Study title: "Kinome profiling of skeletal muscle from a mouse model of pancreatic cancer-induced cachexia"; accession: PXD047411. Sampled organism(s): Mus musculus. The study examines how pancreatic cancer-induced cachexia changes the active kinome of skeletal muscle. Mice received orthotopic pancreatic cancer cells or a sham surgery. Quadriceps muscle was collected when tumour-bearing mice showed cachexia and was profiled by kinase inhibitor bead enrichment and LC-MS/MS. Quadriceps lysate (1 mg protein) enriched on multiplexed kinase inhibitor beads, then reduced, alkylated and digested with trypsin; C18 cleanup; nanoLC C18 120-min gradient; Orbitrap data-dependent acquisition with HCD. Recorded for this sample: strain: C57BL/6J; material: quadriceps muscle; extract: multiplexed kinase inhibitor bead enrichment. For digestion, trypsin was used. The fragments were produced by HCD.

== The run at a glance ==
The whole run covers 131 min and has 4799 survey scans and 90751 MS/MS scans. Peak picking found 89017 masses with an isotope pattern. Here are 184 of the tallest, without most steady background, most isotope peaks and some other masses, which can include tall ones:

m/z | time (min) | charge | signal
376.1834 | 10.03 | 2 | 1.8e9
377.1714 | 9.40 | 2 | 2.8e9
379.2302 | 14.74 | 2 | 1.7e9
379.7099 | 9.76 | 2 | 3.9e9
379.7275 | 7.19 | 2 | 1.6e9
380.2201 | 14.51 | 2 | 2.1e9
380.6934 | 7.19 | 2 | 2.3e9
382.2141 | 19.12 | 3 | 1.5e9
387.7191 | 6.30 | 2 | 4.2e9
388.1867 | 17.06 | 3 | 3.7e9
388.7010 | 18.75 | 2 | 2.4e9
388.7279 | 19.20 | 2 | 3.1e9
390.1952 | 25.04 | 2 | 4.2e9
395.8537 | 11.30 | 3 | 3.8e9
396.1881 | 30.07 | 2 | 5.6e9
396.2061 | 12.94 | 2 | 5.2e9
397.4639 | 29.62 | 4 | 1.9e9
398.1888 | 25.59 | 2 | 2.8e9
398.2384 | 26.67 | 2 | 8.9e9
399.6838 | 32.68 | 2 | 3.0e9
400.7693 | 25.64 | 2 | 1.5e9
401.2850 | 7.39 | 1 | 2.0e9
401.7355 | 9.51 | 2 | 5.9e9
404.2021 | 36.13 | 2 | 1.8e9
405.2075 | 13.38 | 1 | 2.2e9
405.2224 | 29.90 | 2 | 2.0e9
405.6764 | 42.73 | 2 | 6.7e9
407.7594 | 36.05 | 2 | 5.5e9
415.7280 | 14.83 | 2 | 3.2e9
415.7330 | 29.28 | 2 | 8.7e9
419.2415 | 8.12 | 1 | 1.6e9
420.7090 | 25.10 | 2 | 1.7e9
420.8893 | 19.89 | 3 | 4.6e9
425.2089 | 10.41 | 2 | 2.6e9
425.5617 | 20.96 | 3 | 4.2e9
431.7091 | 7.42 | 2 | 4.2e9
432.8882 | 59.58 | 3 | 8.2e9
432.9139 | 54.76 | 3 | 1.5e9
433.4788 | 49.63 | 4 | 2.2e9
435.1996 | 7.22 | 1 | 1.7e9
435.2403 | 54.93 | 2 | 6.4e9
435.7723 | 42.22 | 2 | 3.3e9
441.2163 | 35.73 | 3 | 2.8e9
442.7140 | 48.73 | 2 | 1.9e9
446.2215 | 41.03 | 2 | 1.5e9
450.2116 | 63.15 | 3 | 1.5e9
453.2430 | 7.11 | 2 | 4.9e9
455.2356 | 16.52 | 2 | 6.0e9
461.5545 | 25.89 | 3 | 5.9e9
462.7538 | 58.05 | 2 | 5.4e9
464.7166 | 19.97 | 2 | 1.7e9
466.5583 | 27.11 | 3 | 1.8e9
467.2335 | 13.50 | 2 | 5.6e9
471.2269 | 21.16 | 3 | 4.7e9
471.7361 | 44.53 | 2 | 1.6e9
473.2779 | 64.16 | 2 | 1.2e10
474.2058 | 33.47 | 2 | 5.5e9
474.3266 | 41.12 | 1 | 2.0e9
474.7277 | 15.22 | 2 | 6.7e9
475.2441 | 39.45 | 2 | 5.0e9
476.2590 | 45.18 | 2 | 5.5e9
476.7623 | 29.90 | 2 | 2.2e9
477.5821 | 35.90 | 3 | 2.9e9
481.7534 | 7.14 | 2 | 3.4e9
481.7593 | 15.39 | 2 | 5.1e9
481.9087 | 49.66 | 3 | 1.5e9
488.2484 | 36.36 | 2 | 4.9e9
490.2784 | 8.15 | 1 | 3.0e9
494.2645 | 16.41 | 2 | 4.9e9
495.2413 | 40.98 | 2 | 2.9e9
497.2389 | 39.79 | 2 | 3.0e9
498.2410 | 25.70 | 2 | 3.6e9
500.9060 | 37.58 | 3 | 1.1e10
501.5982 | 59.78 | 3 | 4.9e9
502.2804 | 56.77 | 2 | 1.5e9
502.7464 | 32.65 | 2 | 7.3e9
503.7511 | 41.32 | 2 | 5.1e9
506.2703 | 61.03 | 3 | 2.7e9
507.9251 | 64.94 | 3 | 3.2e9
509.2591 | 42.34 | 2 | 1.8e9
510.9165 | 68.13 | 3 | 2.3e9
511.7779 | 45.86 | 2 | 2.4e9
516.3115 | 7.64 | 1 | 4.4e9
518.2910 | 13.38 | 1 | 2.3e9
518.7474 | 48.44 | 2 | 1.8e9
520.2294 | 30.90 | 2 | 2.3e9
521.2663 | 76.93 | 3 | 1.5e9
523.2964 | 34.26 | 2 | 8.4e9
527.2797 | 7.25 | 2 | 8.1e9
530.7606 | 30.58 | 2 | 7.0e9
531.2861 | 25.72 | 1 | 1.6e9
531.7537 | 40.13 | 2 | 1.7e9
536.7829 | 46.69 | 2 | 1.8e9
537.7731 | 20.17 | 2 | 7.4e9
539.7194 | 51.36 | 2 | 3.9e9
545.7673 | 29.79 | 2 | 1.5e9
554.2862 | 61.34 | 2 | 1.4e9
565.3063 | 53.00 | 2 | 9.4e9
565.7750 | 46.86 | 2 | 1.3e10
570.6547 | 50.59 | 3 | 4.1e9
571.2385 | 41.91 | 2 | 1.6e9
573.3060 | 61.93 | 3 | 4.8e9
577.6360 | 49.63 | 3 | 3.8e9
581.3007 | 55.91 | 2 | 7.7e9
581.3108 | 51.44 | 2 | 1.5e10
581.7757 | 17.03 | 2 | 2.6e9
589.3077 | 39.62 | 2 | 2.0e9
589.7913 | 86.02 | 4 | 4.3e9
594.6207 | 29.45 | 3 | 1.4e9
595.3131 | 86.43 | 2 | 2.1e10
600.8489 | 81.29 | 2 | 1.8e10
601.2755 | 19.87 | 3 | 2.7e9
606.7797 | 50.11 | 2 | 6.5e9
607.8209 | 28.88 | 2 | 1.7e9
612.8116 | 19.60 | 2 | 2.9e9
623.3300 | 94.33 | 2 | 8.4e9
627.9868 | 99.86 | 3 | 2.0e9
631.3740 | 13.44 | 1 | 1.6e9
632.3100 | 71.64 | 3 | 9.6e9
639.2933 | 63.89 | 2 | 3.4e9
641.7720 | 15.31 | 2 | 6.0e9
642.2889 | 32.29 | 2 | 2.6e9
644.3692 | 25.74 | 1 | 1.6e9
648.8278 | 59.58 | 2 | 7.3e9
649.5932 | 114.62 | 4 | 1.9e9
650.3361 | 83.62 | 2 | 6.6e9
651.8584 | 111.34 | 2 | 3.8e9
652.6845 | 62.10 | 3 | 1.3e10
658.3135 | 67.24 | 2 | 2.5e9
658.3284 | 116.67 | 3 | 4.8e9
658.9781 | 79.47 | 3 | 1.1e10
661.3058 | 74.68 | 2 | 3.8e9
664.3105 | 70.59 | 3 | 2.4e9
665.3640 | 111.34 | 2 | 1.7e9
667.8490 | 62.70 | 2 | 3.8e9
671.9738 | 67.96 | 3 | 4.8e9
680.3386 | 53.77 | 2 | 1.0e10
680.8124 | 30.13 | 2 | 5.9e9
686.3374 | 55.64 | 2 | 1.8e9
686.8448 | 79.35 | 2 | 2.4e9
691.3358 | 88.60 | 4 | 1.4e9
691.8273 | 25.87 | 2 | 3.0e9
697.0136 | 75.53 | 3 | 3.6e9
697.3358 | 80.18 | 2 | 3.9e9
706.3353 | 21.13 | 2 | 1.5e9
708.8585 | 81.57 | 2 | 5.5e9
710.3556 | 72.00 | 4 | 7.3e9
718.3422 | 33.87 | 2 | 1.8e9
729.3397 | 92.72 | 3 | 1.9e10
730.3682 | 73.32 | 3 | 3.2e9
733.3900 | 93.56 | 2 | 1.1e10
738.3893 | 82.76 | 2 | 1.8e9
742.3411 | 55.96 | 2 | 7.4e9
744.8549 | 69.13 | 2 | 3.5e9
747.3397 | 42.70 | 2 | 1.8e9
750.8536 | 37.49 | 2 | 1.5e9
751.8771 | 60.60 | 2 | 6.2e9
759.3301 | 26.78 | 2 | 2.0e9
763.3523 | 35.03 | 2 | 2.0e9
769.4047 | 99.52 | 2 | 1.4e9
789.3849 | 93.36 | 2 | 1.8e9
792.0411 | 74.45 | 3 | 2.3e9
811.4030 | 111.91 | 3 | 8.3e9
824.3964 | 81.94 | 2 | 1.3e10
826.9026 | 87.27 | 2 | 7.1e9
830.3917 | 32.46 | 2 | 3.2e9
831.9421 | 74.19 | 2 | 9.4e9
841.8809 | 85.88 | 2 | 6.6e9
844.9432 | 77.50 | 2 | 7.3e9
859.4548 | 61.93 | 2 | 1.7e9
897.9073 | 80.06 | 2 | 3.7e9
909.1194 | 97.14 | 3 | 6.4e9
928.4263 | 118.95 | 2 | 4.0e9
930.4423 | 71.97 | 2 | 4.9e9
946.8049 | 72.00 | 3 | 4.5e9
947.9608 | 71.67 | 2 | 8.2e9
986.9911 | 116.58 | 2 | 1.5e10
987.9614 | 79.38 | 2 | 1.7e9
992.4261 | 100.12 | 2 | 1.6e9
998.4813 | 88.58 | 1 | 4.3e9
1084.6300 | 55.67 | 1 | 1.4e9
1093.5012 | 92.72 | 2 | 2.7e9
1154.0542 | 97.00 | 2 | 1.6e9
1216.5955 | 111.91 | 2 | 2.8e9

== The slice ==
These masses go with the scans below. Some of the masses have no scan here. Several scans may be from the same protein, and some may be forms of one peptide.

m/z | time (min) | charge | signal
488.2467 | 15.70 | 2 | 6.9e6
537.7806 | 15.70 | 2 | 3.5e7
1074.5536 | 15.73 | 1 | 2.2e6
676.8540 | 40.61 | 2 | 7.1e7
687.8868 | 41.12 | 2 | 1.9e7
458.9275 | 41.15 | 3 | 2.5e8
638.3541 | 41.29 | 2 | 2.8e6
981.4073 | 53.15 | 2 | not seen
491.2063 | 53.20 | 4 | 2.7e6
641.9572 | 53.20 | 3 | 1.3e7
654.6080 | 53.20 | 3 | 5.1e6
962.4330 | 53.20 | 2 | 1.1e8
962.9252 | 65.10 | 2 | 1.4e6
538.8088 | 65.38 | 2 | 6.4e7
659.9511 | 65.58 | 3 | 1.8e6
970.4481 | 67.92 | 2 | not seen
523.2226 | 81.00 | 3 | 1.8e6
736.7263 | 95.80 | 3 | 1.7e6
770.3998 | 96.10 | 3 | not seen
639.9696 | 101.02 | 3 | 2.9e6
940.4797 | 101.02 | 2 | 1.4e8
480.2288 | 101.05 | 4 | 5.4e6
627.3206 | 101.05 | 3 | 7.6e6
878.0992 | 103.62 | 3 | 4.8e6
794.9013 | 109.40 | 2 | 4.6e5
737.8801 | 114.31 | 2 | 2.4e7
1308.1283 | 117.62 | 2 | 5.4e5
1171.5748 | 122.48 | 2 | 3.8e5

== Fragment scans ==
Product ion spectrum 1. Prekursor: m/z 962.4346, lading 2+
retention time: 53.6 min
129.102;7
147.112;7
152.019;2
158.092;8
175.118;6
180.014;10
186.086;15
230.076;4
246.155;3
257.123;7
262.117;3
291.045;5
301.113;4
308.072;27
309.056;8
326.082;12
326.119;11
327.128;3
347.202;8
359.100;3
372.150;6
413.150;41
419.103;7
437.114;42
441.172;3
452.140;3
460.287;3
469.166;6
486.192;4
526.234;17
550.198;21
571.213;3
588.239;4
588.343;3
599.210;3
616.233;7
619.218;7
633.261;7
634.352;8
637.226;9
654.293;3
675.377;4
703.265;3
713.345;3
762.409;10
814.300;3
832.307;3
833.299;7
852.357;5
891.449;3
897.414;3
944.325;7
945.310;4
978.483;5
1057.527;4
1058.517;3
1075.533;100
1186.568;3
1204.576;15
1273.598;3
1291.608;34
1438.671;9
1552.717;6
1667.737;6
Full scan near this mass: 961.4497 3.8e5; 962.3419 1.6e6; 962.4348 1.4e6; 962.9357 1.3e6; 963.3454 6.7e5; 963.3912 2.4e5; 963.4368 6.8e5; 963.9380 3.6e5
Putative IDs: {"NAADNFSEPSESSGAITAR": "99%"}
Marked peaks: a2 (158.092), y1 (175.118), b2 (186.086), internal-DN (230.076), y2 (246.155), b3 (257.123), internal-NF (262.117), internal-ADN (301.113), y3 (347.202), b4 (372.150), y4 (460.287), b5-17 (469.166), b5 (486.192), y6 (588.343), b6-17 (616.233), b6 (633.261), y7 (675.377), b7-17 (703.265), y8 (762.409), b8-17 (832.307), y9 (891.449), y10 (978.483), y11-18 (1057.527), y11 (1075.533), y12-18 (1186.568), y12 (1204.576), y13-18 (1273.598), y13 (1291.608), y14 (1438.671), y15 (1552.717), y16 (1667.737)

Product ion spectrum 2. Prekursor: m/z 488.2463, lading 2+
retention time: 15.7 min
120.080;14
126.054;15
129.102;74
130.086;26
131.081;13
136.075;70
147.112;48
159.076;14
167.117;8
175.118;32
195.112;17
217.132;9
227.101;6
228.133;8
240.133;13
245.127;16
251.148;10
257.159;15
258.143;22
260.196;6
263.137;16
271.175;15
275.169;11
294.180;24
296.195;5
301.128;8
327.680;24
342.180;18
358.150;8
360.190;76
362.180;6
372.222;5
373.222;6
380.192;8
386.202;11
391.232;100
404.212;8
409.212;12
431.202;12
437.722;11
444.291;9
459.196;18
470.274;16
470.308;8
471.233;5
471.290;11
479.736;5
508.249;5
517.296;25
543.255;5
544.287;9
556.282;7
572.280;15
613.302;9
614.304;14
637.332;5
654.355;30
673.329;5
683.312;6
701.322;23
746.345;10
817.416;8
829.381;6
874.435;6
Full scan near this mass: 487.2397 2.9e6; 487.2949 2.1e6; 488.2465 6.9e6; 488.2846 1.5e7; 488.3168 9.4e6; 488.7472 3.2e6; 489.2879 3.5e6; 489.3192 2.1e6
Putative IDs: {"TGYHLEQK": "99%"}
Marked peaks: y1-18 (129.102), y1-17 (130.086), a2 (131.081), imm. Y (136.075), y1 (147.112), b2 (159.076), y2-18 (257.159), y2-17 (258.143), y2 (275.169), y5^2 (327.680), internal-GYH (358.150), internal-HLE-18 (362.180), internal-HLE (380.192), y3-18 (386.202), y3 (404.212), y6^2 (409.212), a4 (431.202), y7^2 (437.722), b4 (459.196), internal-GYHL (471.233), prec-17^2 (479.736), internal-HLEQ (508.249), y4 (517.296), internal-YHLE (543.255), a5 (544.287), b5 (572.280), y5-17 (637.332), y5 (654.355), a6 (673.329), b6-18 (683.312), b6 (701.322), y6 (817.416), b7 (829.381), y7 (874.435)

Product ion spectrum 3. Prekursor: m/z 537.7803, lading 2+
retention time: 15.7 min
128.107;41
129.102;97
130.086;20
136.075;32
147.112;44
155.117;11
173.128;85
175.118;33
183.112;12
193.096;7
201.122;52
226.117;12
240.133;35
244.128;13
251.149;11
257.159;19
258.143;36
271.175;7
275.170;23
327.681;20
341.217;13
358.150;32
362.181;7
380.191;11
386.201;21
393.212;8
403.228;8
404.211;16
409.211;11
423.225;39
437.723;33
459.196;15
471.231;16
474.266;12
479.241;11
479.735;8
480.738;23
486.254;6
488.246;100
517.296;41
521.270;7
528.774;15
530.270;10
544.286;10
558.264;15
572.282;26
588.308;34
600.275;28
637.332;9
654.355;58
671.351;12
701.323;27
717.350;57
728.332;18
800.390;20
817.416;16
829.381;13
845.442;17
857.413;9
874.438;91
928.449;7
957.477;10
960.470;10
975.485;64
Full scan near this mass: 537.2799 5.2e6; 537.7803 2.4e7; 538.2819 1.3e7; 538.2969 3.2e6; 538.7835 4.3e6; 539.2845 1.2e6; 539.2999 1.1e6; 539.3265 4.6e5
Against scan 2, the neutral mass is about 99.07 Da heavier. The two peak together, so the shorter may have broken off the longer in the ion source. The peaks in common include scan 2's y3, y4, y5, y5^2, y6, y6^2, y7 and y7^2. Shifted by that mass: scan 2's b2 to 258.143 (b3 here), b4 to 558.264 (b5 here), b5 to 671.351 (b6 here), b6 to 800.390 (b7 here), b7 to 928.449 (b8 here).
Putative IDs: {"VTGYHLEQK": "99%"}
Marked peaks: y1-18 (129.102), y1-17 (130.086), imm. Y (136.075), y1 (147.112), a2 (173.128), b2-18 (183.112), b2 (201.122), b3-18 (240.133), internal-HL (251.149), y2-18 (257.159), b3 (258.143), y2 (275.170), y5^2 (327.681), internal-GYH (358.150), internal-HLE-18 (362.181), internal-HLE (380.191), y3-18 (386.201), y3 (404.211), y6^2 (409.211), y7^2 (437.723), internal-TGYH (459.196), internal-GYHL (471.231), y8-18^2 (479.241), y8-17^2 (479.735), y8^2 (488.246), y4 (517.296), prec-18^2 (528.774), a5 (530.270), b5 (558.264), y5-17 (637.332), y5 (654.355), b6 (671.351), b7 (800.390), y6 (817.416), y7-17 (857.413), y7 (874.438), b8 (928.449), y8-18 (957.477), y8 (975.485)
Likely also present: LDKENAIDR [z=2] - y1 (175.118), y3 (403.228), y4 (474.266), b4 (486.254), y5 (588.308), y6 (717.350), y7 (845.442), y8 (960.470)

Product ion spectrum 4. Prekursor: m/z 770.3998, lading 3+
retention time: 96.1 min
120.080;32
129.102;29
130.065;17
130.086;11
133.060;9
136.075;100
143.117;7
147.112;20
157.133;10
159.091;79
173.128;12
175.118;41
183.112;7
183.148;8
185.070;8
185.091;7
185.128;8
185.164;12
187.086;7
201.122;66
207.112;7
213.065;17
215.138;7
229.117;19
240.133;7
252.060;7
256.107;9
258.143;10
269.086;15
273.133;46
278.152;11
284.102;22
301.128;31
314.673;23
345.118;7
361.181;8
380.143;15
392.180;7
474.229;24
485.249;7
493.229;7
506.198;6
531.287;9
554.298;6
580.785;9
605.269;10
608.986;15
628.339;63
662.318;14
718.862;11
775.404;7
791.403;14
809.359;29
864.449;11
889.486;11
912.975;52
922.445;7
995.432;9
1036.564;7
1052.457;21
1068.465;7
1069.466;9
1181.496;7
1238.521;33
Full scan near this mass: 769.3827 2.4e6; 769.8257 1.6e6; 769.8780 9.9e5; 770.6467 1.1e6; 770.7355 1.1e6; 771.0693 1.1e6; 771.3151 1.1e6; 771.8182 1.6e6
Putative IDs: {"LAWNPPLQDGGASISHYIIEK": "90%"}
Marked peaks: y1-18 (129.102), y1-17 (130.086), imm. Y (136.075), y1 (147.112), a2 (157.133), imm. W (159.091), b2 (185.128), y2-18 (258.143), b4 (485.249), b7-17 (775.404), y16^2 (864.449), y17^2 (912.975)

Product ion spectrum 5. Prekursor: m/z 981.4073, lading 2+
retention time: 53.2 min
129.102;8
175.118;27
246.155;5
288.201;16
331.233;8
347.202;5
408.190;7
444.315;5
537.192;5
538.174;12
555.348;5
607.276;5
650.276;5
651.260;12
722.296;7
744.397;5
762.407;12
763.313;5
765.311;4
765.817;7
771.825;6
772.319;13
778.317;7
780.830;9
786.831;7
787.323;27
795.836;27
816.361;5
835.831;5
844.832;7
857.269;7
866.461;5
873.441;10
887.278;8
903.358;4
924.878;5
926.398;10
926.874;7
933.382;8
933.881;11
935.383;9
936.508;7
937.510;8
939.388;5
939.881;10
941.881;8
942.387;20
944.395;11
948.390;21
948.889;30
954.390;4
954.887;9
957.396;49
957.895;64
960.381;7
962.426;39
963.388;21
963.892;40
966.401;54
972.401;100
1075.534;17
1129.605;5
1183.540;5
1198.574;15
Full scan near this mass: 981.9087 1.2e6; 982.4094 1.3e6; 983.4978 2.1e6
Putative IDs: {"NAADNFSEPSESSGAITAR, carrying a calcium ion in place of two protons (+37.947 Da) at an undetermined site": "40%", "anything else": "60%"}
Marked peaks: y1 (175.118), y2 (246.155), y3 (347.202), y8-18 (744.397), y8 (762.407), y16-17^2 (844.832), y9-18 (873.441), b8 (887.278), prec-18^2 (972.401), y11 (1075.534)

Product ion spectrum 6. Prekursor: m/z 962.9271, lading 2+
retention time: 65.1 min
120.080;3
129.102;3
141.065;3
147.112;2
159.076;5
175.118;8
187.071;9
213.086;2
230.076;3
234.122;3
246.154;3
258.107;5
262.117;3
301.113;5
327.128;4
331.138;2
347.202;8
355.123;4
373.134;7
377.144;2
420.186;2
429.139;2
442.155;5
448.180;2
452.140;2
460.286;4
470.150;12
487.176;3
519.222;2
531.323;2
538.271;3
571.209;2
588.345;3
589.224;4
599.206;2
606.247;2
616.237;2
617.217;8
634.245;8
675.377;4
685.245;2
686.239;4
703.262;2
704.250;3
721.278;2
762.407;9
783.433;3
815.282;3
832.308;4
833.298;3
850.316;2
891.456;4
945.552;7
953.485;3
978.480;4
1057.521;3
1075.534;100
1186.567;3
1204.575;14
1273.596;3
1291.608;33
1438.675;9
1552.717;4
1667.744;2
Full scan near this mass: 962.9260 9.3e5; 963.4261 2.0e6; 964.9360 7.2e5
Relative to scan 1, this peptide measures about 0.98 Da heavier. Recurring here: that scan's y9, y10, y11, y12, y13, y14, y15 and y16. Moved by the same mass: that scan's b2 to 187.071, b3 to 258.107, b4 to 373.134, b5 to 487.176, b6 to 634.245.
Putative IDs: {"N(deam)AADNFSEPSESSGAITAR": "90%"}
Marked peaks: imm. F (120.080), a2 (159.076), y1 (175.118), b2 (187.071), internal-DN (230.076), internal-NF-28 (234.122), y2 (246.154), b3 (258.107), internal-NF (262.117), internal-ADN (301.113), y3 (347.202), b4-18 (355.123), b4 (373.134), internal-DNF (377.144), internal-ADNF (448.180), y4 (460.286), b5-17 (470.150), b5 (487.176), y5 (531.323), y11^2 (538.271), y6 (588.345), a6 (606.247), b6-18 (616.237), b6-17 (617.217), b6 (634.245), y7 (675.377), b7-18 (703.262), b7-17 (704.250), b7 (721.278), y8 (762.407), b8-18 (832.308), b8-17 (833.298), b8 (850.316), y9 (891.456), y10 (978.480), y11-18 (1057.521), y11 (1075.534), y12-18 (1186.567), y12 (1204.575), y13-18 (1273.596), y13 (1291.608), y14 (1438.675), y15 (1552.717), y16 (1667.744)

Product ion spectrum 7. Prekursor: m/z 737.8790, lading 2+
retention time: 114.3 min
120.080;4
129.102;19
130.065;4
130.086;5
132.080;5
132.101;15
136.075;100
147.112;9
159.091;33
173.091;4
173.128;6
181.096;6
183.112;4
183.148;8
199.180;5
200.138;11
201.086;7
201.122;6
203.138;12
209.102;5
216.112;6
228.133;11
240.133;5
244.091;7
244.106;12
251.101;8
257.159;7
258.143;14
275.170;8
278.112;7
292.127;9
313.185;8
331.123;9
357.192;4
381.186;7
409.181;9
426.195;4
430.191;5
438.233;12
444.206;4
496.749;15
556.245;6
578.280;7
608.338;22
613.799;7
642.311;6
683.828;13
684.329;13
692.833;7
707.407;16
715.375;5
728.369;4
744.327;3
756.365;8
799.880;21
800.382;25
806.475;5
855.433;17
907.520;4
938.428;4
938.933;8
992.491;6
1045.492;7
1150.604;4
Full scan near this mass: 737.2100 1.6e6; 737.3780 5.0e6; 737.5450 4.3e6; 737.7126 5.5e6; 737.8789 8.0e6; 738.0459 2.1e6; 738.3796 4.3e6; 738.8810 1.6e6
Putative IDs: {"LSWTQVSNEVQAL": "80%", "anything else": "20%"}
Marked peaks: y1 (132.101), imm. W (159.091), a2 (173.128), b2-18 (183.112), b2 (201.122), y2 (203.138), y3-18 (313.185), b6 (715.375), b9 (1045.492)

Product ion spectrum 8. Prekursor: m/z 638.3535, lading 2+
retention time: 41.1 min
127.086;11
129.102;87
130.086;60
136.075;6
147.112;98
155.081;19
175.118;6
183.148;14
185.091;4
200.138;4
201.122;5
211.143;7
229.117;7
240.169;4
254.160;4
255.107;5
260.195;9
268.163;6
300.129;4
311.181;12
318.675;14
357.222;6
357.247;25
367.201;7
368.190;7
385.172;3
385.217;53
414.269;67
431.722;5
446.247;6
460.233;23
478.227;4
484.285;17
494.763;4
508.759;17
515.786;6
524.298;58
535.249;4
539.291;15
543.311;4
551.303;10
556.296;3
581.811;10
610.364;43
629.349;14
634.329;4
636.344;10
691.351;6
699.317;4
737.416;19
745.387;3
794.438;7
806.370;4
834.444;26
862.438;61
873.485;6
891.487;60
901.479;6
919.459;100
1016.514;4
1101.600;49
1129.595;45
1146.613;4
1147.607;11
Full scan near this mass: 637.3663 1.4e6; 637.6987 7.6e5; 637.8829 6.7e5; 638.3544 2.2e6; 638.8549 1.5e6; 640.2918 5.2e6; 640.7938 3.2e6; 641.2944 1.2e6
Putative IDs: {"LDRPGPPEGPLK": "99%"}
Marked peaks: internal-PG-28 (127.086), y1-18 (129.102), y1-17 (130.086), y1 (147.112), internal-PG (155.081), internal-PL-28 (183.148), a2 (201.122), internal-PL (211.143), b2 (229.117), internal-RP (254.160), y2 (260.195), internal-GPL (268.163), internal-RPG (311.181), b6^2 (318.675), a3 (357.222), y3 (357.247), b7^2 (367.201), b3-17 (368.190), b3 (385.217), y4 (414.269), b8^2 (431.722), y9^2 (446.247), b9^2 (460.233), internal-PGPPE (478.227), b10^2 (508.759), y10-17^2 (515.786), y10^2 (524.298), internal-PGPPEG (535.249), b5 (539.291), y5 (543.311), b11-18^2 (556.296), y11^2 (581.811), prec-18^2 (629.349), b6 (636.344), y7 (737.416), y8 (794.438), a8 (834.444), b8 (862.438), y9-18 (873.485), y9 (891.487), b9 (919.459), b10 (1016.514), a11 (1101.600), b11 (1129.595)

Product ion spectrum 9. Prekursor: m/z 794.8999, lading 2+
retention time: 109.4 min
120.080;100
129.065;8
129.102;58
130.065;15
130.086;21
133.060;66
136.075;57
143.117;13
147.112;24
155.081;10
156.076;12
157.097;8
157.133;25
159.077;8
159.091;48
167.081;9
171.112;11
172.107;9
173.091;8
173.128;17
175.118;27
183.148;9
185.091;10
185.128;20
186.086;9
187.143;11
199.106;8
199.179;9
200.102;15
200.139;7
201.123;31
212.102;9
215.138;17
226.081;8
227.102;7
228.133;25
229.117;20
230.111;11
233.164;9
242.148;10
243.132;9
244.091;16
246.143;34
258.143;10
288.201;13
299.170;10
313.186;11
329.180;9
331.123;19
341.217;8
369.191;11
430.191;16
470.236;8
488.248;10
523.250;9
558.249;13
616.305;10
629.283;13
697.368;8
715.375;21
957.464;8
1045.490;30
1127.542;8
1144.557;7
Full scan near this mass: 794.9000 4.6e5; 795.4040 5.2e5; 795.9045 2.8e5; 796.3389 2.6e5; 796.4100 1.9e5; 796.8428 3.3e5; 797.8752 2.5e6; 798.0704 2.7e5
Putative IDs: {"LSWTQVSNEVQALN": "99%"}
Marked peaks: y1 (133.060), imm. W (159.091), a2 (173.128), b2 (201.123), y2-18 (228.133), y2-17 (229.117), y2 (246.143), y3-18 (299.170), internal-QAL (313.186), internal-TQV (329.180), internal-SNE (331.123), b3-18 (369.191), internal-VSNE (430.191), b4-18 (470.236), b4 (488.248), b5 (616.305), b6-18 (697.368), b6 (715.375), b9 (1045.490), b10-17 (1127.542), b10 (1144.557)

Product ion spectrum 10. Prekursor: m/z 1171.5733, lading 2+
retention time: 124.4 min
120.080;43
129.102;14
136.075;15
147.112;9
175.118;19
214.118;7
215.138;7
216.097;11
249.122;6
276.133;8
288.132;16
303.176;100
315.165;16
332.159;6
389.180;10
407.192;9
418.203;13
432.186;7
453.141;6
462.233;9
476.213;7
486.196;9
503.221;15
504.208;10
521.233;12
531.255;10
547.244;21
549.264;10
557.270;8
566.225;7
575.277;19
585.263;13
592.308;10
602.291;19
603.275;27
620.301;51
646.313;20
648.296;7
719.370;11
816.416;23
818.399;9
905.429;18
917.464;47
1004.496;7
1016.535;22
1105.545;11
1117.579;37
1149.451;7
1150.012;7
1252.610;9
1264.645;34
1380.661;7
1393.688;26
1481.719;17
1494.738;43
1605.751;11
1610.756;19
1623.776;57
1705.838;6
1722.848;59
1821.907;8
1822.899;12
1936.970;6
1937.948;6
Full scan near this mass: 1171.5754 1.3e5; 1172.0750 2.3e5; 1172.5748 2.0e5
Putative IDs: {"ASFTNVVETEFTVTGLVEDQR": "99%"}
Marked peaks: imm. F (120.080), y1 (175.118), internal-NV (214.118), internal-TN (216.097), internal-FT (249.122), b3-18 (288.132), y2 (303.176), internal-TNV (315.165), b4-18 (389.180), b4 (407.192), y3 (418.203), internal-FTNV (462.233), b5-18 (503.221), b5-17 (504.208), b5 (521.233), y4 (547.244), a6 (592.308), b6-18 (602.291), b6-17 (603.275), b6 (620.301), y5 (646.313), b7 (719.370), y7 (816.416), y8 (917.464), y9 (1016.535), y10 (1117.579), y11 (1264.645), y12 (1393.688), y13 (1494.738), y14 (1623.776), y15 (1722.848), y16 (1821.907), y16 M+1 (1822.899)

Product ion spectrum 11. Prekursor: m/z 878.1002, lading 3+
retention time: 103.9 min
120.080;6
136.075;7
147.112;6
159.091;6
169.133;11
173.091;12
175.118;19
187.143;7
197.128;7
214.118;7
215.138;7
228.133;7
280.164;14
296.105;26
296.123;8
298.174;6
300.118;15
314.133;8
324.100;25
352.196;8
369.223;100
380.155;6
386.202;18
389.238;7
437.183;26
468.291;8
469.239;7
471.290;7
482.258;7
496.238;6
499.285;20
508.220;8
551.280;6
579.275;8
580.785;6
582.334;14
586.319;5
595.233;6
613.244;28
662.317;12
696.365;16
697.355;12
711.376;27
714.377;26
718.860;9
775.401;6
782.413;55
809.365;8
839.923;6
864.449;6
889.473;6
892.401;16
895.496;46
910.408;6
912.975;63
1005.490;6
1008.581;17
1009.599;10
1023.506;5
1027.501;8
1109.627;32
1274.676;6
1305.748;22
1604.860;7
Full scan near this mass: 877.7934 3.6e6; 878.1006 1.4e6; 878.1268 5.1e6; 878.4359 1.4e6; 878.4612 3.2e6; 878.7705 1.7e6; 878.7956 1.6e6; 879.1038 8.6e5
Against scan 4, this peptide measures about 323.10 Da heavier. Recurring here: that scan's y1, y16^2 and y17^2. Moved by the same mass: scan 4's b2 to 508.220 (b4 here).
Putative IDs: {"C(cam)YLAWNPPLQDGGASISHYIIEK": "90%"}
Marked peaks: imm. Y (136.075), y1 (147.112), imm. W (159.091), a2 (296.105), b2 (324.100), y3 (389.238), b3 (437.183), b4 (508.220), internal-PPLQD (551.280), y16^2 (864.449), y7 (889.473), y17^2 (912.975), y12 (1274.676)
Likely also present: TAVNISQPSEPSDPVTILAENVPPR [z=3] - b2 (173.091), y1 (175.118), y3 (369.223), b4 (386.202), y4 (468.291), b5 (499.285), y5 (582.334), b6 (586.319), y6 (711.376), b7 (714.377), y7 (782.413), y8 (895.496), y9 (1008.581), b10 (1027.501), y10 (1109.627), y12 (1305.748), y15 (1604.860)

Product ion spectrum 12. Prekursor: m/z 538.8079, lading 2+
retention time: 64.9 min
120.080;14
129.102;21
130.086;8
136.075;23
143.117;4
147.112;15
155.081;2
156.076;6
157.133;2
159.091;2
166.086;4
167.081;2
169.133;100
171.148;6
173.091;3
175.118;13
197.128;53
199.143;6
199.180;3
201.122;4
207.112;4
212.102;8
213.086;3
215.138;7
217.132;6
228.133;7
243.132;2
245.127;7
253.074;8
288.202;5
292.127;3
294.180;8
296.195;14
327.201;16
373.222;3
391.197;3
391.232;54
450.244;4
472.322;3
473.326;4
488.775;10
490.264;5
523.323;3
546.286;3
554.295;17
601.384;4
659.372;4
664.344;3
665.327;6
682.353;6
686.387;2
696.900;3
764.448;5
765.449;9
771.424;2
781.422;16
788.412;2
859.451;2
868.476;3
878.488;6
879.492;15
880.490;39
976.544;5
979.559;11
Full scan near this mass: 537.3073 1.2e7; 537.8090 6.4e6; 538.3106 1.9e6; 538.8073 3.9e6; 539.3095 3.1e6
Putative IDs: {"PVVVQYPFK": "99%"}
Marked peaks: imm. F (120.080), y1-18 (129.102), y1-17 (130.086), imm. Y (136.075), y1 (147.112), a2 (169.133), internal-VV-28 (171.148), b2 (197.128), internal-VV (199.143), internal-PF-28 (217.132), internal-VQ (228.133), internal-PF (245.127), internal-QY (292.127), y2 (294.180), b3 (296.195), internal-VVQ (327.201), y3-18 (373.222), internal-VQY (391.197), y3 (391.232), internal-VVQY (490.264), b5 (523.323), y4 (554.295), y5-17 (665.327), y5 (682.353), b6 (686.387), y6 (781.422), y7 (880.490), y8 (979.559)

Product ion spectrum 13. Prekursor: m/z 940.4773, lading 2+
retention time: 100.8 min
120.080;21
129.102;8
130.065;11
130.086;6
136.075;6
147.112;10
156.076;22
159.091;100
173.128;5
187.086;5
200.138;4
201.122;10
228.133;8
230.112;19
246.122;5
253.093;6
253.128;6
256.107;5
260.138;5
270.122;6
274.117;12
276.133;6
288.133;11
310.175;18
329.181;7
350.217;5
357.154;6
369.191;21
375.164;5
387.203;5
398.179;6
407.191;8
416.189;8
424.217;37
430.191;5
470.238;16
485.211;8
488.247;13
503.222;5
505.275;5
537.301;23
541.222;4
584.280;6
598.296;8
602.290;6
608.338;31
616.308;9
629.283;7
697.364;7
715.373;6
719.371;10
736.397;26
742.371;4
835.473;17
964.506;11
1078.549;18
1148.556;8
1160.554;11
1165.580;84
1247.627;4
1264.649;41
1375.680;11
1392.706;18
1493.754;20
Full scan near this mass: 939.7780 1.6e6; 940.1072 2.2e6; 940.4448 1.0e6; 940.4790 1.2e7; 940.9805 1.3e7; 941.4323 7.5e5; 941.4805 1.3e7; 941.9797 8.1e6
Compared with scan 9, this peptide measures about 291.15 Da heavier. Shared peaks include that scan's b2, b4, b5 and b6. Moved by the same mass: that scan's y1 to 424.217 (y3 here), y2 to 537.301 (y4 here).
Putative IDs: {"LSWTQVSNEVQALNYK": "99%"}
Marked peaks: y1-18 (129.102), y1-17 (130.086), imm. Y (136.075), y1 (147.112), imm. W (159.091), a2 (173.128), internal-QV-28 (200.138), b2 (201.122), internal-QV (228.133), internal-TQ (230.112), internal-SW-28 (246.122), internal-SW-18 (256.107), internal-WT-28 (260.138), internal-WT-18 (270.122), internal-SW (274.117), internal-WT (288.133), y2 (310.175), internal-TQV (329.181), internal-SWT-18 (357.154), b3-18 (369.191), internal-SWT (375.164), b3 (387.203), internal-WTQ-18 (398.179), y3-17 (407.191), internal-WTQ (416.189), y3 (424.217), internal-VSNE (430.191), b4-18 (470.238), b4 (488.247), internal-SWTQ (503.222), y4 (537.301), b5-18 (598.296), y5 (608.338), b5 (616.308), b6-18 (697.364), b6 (715.373), y6-17 (719.371), y6 (736.397), y8 (964.506), y9 (1078.549), y10-17 (1148.556), y10 (1165.580), y11-17 (1247.627), y11 (1264.649), y12-17 (1375.680), y12 (1392.706), y13 (1493.754)

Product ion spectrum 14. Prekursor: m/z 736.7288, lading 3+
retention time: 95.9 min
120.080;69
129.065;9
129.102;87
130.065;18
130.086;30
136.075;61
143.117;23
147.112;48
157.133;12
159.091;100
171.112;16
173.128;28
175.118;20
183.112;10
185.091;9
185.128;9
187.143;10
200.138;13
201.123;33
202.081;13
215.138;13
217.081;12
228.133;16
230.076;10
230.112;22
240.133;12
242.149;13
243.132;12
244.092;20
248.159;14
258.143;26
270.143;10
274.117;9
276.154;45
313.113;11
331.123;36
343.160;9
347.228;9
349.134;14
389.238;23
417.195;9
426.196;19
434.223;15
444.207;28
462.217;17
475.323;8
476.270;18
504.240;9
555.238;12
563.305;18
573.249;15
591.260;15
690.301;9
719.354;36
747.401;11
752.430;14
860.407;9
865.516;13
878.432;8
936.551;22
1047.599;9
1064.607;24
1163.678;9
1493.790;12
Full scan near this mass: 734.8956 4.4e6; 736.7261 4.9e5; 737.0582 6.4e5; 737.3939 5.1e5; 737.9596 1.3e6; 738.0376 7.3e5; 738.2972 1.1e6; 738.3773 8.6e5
Compared with scan 13, the neutral mass is about 328.22 Da heavier. Recurring here: scan 13's b2 and y1. Shifted by that mass: that scan's y3 to 752.430 (y6 here), y4 to 865.516 (y7 here), y5 to 936.551 (y8 here), y6 to 1064.607 (y9 here), y10 to 1493.790 (y13 here).
Putative IDs: {"LSWTQVSNEVQALNYKVTK": "90%"}
Marked peaks: y1-18 (129.102), y1-17 (130.086), imm. Y (136.075), y1 (147.112), imm. W (159.091), a2 (173.128), b2-18 (183.112), b2 (201.123), y2 (248.159), internal-SNE-18 (313.113), internal-SNE (331.123), internal-NEV (343.160), y3 (347.228), y4 (475.323), y13^2 (747.401), y6 (752.430), y7 (865.516), y8 (936.551), y9 (1064.607), y10 (1163.678), y13 (1493.790)

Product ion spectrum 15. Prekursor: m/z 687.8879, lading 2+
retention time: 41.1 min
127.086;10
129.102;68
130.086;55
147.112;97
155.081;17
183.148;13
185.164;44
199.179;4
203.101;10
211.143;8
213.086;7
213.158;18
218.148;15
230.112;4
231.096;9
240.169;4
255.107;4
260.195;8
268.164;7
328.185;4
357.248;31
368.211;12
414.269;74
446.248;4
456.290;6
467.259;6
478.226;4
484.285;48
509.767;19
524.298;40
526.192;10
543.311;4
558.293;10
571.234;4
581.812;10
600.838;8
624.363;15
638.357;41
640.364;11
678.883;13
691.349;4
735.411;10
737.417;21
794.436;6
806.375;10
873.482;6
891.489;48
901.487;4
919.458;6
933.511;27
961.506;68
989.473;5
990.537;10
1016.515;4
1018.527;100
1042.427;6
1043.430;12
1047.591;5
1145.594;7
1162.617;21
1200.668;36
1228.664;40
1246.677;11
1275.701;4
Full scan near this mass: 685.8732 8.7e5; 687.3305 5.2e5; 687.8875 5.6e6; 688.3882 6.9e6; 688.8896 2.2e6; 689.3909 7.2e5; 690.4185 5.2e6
Compared with scan 8, this peptide measures about 99.07 Da heavier. Shared peaks include that scan's y4, y5, y7, y8, y9, y9^2, y10^2 and y11^2. Moved by the same mass, divided by the ion's charge: that scan's b2 to 328.185 (b3 here), b3 to 484.285 (b4 here), b5 to 638.357 (b6 here), b6 to 735.411 (b7 here), b6^2 to 368.211 (b7^2 here).
Putative IDs: {"VLDRPGPPEGPLK": "99%"}
Marked peaks: internal-PG-28 (127.086), y1-18 (129.102), y1-17 (130.086), y1 (147.112), internal-PG (155.081), internal-PL-28 (183.148), a2 (185.164), internal-PL (211.143), b2 (213.158), y2 (260.195), internal-GPL (268.164), b3 (328.185), y3 (357.248), b7^2 (368.211), y4 (414.269), y9^2 (446.248), a4 (456.290), b4-17 (467.259), internal-PGPPE (478.226), b4 (484.285), b10^2 (509.767), y10^2 (524.298), y5 (543.311), b11^2 (558.293), y11^2 (581.812), b6 (638.357), y6 (640.364), prec-18^2 (678.883), b7 (735.411), y7 (737.417), y8 (794.436), y9-18 (873.482), y9 (891.489), a9 (933.511), b9 (961.506), a10 (990.537), b10 (1018.527), y10 (1047.591), y11-17 (1145.594), y11 (1162.617), a12 (1200.668), b12 (1228.664), y12 (1275.701)

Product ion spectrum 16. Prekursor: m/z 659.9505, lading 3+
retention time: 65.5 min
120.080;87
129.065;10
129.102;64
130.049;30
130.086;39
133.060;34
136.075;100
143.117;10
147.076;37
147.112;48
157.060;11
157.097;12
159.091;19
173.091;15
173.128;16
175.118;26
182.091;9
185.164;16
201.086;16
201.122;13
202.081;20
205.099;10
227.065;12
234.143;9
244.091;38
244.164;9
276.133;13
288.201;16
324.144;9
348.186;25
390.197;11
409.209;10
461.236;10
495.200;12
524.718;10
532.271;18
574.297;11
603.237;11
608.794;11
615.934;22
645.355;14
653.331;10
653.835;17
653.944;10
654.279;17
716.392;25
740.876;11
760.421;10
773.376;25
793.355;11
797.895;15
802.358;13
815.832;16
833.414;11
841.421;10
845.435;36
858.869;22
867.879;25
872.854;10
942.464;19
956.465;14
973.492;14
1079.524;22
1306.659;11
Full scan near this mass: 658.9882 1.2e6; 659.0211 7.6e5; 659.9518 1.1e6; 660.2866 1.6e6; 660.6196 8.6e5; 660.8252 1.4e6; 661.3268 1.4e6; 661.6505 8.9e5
Putative IDs: {"DQMLVQWHEPVNDGGSK plus a calcium ion in place of two protons (+37.947 Da), site not determined": "40%", "anything else": "60%"}
Marked peaks: y1-18 (129.102), y1-17 (130.086), y1 (147.112), imm. W (159.091), internal-GGS (202.081), b2-17 (227.065), y2 (234.143), b2 (244.091), y4 (348.186), b9^2 (603.237), prec-18^3 (653.944), prec-17^3 (654.279), y8 (773.376), y14-18^2 (793.355), y14^2 (802.358), b13^2 (815.832), y15-18^2 (858.869), y15^2 (867.879), b15^2 (872.854)

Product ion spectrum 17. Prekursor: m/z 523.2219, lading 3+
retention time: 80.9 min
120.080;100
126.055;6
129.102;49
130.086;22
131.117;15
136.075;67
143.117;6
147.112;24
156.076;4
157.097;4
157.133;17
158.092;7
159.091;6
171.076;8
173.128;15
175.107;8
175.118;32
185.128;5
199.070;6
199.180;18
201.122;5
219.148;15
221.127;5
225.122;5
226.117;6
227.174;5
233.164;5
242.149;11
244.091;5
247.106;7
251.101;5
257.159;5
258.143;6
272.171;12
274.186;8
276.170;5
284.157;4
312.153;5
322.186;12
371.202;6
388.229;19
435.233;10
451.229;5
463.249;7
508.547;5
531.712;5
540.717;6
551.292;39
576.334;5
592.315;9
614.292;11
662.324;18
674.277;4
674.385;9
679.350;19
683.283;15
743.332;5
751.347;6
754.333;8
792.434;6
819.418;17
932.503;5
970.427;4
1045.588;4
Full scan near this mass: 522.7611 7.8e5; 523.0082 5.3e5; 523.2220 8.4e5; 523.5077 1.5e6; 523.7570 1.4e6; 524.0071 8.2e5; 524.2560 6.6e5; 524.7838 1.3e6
Putative IDs: {"TTGLDEGLEYEFR and a calcium ion in place of two protons (+37.947 Da), position not fixed by the fragments": "90%"}
Marked peaks: imm. F (120.080), imm. Y (136.075), y1-17 (158.092), a2 (175.107), y1 (175.118), y3^2 (226.117), y2 (322.186), y3 (451.229), y8-18^2 (531.712), y8^2 (540.717), y4 (614.292), y11-18^2 (674.277), y11^2 (683.283), y5 (743.332)

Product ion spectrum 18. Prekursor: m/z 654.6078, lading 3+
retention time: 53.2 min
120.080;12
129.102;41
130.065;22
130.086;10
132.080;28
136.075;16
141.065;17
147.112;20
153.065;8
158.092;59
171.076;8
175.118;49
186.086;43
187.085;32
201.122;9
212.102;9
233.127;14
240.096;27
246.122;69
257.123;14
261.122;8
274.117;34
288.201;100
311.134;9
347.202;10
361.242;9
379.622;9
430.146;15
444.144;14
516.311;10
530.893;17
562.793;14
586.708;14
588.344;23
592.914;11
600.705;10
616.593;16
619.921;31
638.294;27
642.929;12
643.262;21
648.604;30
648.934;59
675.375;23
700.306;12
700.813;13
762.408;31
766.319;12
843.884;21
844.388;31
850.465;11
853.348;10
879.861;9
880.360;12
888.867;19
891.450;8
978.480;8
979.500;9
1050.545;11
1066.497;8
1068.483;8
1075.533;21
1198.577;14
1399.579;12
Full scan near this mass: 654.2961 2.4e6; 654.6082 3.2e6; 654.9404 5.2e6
Relative to scan 1, this peptide measures about 37.95 Da heavier. The peaks in common include scan 1's y1, y3, y6, y7, y8, y9, y10 and y11.
Putative IDs: {"NAADNFSEPSESSGAITAR with a calcium ion in place of two protons (+37.947 Da); the site is not settled": "90%"}
Marked peaks: imm. F (120.080), a2 (158.092), y1 (175.118), b2 (186.086), b3-17 (240.096), b3 (257.123), y3 (347.202), y6 (588.344), y17^3 (592.914), y18^3 (616.593), prec-18^3 (648.604), prec-17^3 (648.934), y7 (675.375), y8 (762.408), y16^2 (853.348), y17-18^2 (879.861), y17-17^2 (880.360), y17^2 (888.867), y9 (891.450), y10 (978.480), y11 (1075.533)

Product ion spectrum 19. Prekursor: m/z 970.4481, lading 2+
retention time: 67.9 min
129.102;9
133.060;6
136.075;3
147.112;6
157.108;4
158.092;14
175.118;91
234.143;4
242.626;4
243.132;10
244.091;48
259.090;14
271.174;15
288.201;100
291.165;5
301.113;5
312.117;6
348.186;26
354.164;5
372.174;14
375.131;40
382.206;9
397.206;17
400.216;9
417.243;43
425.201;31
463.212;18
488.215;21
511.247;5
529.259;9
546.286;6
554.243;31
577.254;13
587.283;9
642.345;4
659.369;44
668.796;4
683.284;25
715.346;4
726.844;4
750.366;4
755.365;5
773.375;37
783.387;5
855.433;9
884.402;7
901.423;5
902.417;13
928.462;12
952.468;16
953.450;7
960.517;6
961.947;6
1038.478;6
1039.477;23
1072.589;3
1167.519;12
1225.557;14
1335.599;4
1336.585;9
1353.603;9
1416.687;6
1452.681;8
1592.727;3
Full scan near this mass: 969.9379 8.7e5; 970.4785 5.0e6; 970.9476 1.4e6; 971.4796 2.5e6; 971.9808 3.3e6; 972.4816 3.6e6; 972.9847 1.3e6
Putative IDs: {"DQMLVQWHEPVNDGGSK": "99%"}
Marked peaks: y1-18 (129.102), y1 (147.112), y2 (234.143), b2 (244.091), y3 (291.165), y4 (348.186), b3 (375.131), y5 (463.212), b4 (488.215), y6 (577.254), b5 (587.283), y12-17^2 (668.796), b6 (715.346), y13^2 (726.844), y8-18 (755.365), y8 (773.375), y14^2 (783.387), b7 (901.423), y9 (902.417), b8 (1038.478), y10 (1039.477), b9 (1167.519), y11 (1225.557), y12-18 (1335.599), y12-17 (1336.585), y12 (1353.603), y13 (1452.681)

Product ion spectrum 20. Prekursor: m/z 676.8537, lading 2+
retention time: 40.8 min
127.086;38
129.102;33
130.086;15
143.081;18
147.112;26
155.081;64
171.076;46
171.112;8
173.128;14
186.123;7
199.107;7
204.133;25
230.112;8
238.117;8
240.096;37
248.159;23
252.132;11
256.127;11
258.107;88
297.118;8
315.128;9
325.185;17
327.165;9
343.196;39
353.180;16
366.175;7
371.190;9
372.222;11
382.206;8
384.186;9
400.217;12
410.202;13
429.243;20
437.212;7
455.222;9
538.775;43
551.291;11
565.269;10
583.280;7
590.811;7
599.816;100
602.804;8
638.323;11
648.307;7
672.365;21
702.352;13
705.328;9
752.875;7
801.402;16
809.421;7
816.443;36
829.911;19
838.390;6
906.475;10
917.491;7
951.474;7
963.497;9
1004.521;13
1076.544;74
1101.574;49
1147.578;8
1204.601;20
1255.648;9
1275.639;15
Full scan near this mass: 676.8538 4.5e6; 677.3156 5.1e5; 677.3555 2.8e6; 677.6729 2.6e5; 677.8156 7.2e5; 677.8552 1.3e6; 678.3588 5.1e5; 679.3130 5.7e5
Putative IDs: {"PGPPSTPEASAITK": "99%"}
Marked peaks: a2 (127.086), y1-18 (129.102), y1-17 (130.086), y1 (147.112), b2 (155.081), internal-ASA (230.112), y2 (248.159), b3 (252.132), internal-ASAI (343.196), y11^2 (551.291), y12-18^2 (590.811), y12^2 (599.816), y8 (816.443), y9 (917.491), y10 (1004.521), y11 (1101.574), y13 (1255.648)

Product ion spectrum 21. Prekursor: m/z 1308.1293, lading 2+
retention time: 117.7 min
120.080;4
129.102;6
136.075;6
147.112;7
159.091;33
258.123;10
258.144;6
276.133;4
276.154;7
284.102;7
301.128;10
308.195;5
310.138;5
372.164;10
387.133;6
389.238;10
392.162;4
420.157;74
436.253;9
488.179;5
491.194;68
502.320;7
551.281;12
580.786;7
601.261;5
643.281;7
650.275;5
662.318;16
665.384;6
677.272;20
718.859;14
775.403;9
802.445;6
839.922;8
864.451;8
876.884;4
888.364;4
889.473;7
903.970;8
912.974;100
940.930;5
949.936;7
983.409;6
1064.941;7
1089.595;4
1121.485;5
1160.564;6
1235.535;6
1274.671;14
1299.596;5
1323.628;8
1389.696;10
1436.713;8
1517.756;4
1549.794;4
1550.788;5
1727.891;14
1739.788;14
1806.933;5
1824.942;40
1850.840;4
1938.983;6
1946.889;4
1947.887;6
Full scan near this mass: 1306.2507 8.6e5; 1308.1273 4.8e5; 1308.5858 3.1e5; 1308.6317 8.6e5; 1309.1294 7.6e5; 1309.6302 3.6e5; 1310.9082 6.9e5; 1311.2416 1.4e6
Compared with scan 11, this peptide measures about 17.03 Da lighter. The peaks in common include scan 11's y1, y3, y7, y12, y16^2 and y17^2. Shifted by that mass: that scan's b3 to 420.157, b4 to 491.194.
Putative IDs: {"C(pyrocam)YLAWNPPLQDGGASISHYIIEK": "70%", "anything else": "30%"}
Marked peaks: y1-18 (129.102), imm. Y (136.075), y1 (147.112), imm. W (159.091), internal-AW (258.123), y2-18 (258.144), y2 (276.154), internal-WN (301.128), internal-PPL (308.195), internal-AWN (372.164), y3 (389.238), a3 (392.162), b3 (420.157), internal-PPLQ (436.253), b4 (491.194), y4 (502.320), internal-PPLQD (551.281), y5 (665.384), b5 (677.272), y6 (802.445), y16^2 (864.451), b7 (888.364), y7 (889.473), y17-18^2 (903.970), y17^2 (912.974), y9 (1089.595), y12 (1274.671), y13 (1389.696), y14 (1517.756), y16 (1727.891), y17-18 (1806.933), y17 (1824.942), y18 (1938.983)

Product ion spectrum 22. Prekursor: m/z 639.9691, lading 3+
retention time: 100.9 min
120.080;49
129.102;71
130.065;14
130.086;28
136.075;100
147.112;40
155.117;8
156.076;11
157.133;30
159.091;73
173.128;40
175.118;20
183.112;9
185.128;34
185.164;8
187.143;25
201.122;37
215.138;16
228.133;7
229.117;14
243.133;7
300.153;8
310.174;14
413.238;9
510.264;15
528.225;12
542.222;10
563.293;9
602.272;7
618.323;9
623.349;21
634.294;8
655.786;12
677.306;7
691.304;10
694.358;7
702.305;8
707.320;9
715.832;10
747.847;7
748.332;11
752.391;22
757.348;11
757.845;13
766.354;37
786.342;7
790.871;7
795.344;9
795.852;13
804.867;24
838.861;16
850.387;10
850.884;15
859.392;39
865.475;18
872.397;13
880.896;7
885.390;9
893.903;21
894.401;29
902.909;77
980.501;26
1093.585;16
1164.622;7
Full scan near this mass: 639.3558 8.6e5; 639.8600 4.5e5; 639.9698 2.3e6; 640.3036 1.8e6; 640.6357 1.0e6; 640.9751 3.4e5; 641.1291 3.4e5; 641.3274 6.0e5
Putative IDs: {"LSWTQVSNEVQALNYK with a calcium ion in place of two protons (+37.947 Da); the site is not settled": "40%", "anything else": "60%"}
Marked peaks: y1-18 (129.102), y1-17 (130.086), imm. Y (136.075), y1 (147.112), internal-AL-28 (157.133), imm. W (159.091), a2 (173.128), b2-18 (183.112), internal-AL (185.128), b2 (201.122), internal-QV (228.133), y2 (310.174), y10^2 (602.272), prec-17^3 (634.294), y12-17^2 (707.320), y12^2 (715.832), y13-18^2 (757.348), y13-17^2 (757.845), y13^2 (766.354), y14-18^2 (850.387), y14-17^2 (850.884), y14^2 (859.392), y15-18^2 (893.903), y15-17^2 (894.401), y15^2 (902.909)

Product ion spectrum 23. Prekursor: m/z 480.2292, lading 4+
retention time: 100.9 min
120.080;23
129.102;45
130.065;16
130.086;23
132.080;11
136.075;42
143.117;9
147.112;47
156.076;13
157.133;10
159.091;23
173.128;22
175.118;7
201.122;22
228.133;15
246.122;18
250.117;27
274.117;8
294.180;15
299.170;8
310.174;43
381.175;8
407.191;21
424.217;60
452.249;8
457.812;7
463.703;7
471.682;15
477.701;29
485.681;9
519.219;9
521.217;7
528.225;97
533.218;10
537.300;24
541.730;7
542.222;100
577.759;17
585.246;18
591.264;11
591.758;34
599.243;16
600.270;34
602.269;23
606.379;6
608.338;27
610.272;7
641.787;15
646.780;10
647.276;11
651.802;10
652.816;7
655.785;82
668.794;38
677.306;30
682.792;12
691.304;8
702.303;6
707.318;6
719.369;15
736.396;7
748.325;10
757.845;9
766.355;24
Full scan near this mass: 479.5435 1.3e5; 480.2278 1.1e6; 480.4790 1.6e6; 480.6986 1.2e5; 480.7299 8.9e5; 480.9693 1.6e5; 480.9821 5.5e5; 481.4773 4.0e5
Against scan 13, the neutral mass is about 37.95 Da heavier. Shared peaks include scan 13's b2, y1, y2, y3, y4, y5 and y6.
Putative IDs: {"LSWTQVSNEVQALNYK + a calcium ion in place of two protons (+37.947 Da) (site open)": "90%"}
Marked peaks: y1-18 (129.102), y1-17 (130.086), imm. Y (136.075), y1 (147.112), imm. W (159.091), a2 (173.128), b2 (201.122), internal-VQA (299.170), y2 (310.174), y3-17 (407.191), y3 (424.217), y4 (537.300), y10^2 (602.269), y5 (608.338), y11^2 (651.802), y12-17^2 (707.318), y6-17 (719.369), y6 (736.396), y13-17^2 (757.845), y13^2 (766.355)

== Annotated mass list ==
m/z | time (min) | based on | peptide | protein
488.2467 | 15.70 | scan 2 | TGYHLEQK | Ttn
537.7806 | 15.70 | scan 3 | VTGYHLEQK | Ttn
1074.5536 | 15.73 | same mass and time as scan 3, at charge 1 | VTGYHLEQK | Ttn
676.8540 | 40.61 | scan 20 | PGPPSTPEASAITK | Ttn
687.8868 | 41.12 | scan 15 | VLDRPGPPEGPLK | Ttn
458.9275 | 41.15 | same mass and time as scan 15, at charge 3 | VLDRPGPPEGPLK | Ttn
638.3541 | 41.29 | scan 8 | LDRPGPPEGPLK | Ttn
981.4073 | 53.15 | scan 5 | NAADNFSEPSESSGAITAR plus a calcium ion in place of two protons (+37.947 Da), site not determined (only a guess) | Ttn, if the peptide is right
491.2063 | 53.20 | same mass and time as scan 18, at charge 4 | NAADNFSEPSESSGAITAR with a calcium ion in place of two protons (+37.947 Da); the site is not settled | Ttn
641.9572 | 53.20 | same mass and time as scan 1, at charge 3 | NAADNFSEPSESSGAITAR | Ttn
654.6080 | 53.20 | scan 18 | NAADNFSEPSESSGAITAR with a calcium ion in place of two protons (+37.947 Da); the site is not settled | Ttn
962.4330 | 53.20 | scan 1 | NAADNFSEPSESSGAITAR | Ttn
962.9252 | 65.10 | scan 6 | N(deam)AADNFSEPSESSGAITAR | Ttn
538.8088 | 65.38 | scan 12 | PVVVQYPFK | Ttn
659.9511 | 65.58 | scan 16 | DQMLVQWHEPVNDGGSK with a calcium ion in place of two protons (+37.947 Da); the site is not settled (only a guess) | Ttn, if the peptide is right
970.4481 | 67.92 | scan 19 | DQMLVQWHEPVNDGGSK | Ttn
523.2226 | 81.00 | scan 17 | TTGLDEGLEYEFR with a calcium ion in place of two protons (+37.947 Da); the site is not settled | Ttn
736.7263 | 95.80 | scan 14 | LSWTQVSNEVQALNYKVTK | Ttn
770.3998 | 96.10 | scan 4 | LAWNPPLQDGGASISHYIIEK | Ttn
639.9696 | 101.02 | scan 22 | LSWTQVSNEVQALNYK with a calcium ion in place of two protons (+37.947 Da); the site is not settled (only a guess) | Ttn, if the peptide is right
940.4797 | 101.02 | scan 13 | LSWTQVSNEVQALNYK | Ttn
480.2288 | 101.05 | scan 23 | LSWTQVSNEVQALNYK with a calcium ion in place of two protons (+37.947 Da); the site is not settled | Ttn
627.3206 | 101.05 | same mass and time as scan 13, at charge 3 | LSWTQVSNEVQALNYK | Ttn
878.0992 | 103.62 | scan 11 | C(cam)YLAWNPPLQDGGASISHYIIEK | Ttn
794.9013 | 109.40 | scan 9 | LSWTQVSNEVQALN | Ttn
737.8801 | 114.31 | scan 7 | LSWTQVSNEVQAL (uncertain) | Ttn, if the peptide is right
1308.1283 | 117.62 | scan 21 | C(pyrocam)YLAWNPPLQDGGASISHYIIEK (uncertain) | Ttn, if the peptide is right
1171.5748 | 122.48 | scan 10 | ASFTNVVETEFTVTGLVEDQR | Ttn

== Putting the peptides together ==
- Scans 1, 2, 3, 4, 6, 8, 9, 10, 11, 12, 13, 14, 15, 17, 18, 19, 20 and 23: 15 peptides of Titin (Ttn, A2ASS6). These scans cover residues 26284-26292, 26308-26333, 26355-26367, 26441-26461, 26470-26488, 26587-26599, 26608-26630, 26636-26654 and 26691-26704 of its 35213 residues. Scans 5, 7, 16, 21 and 22 may belong here too.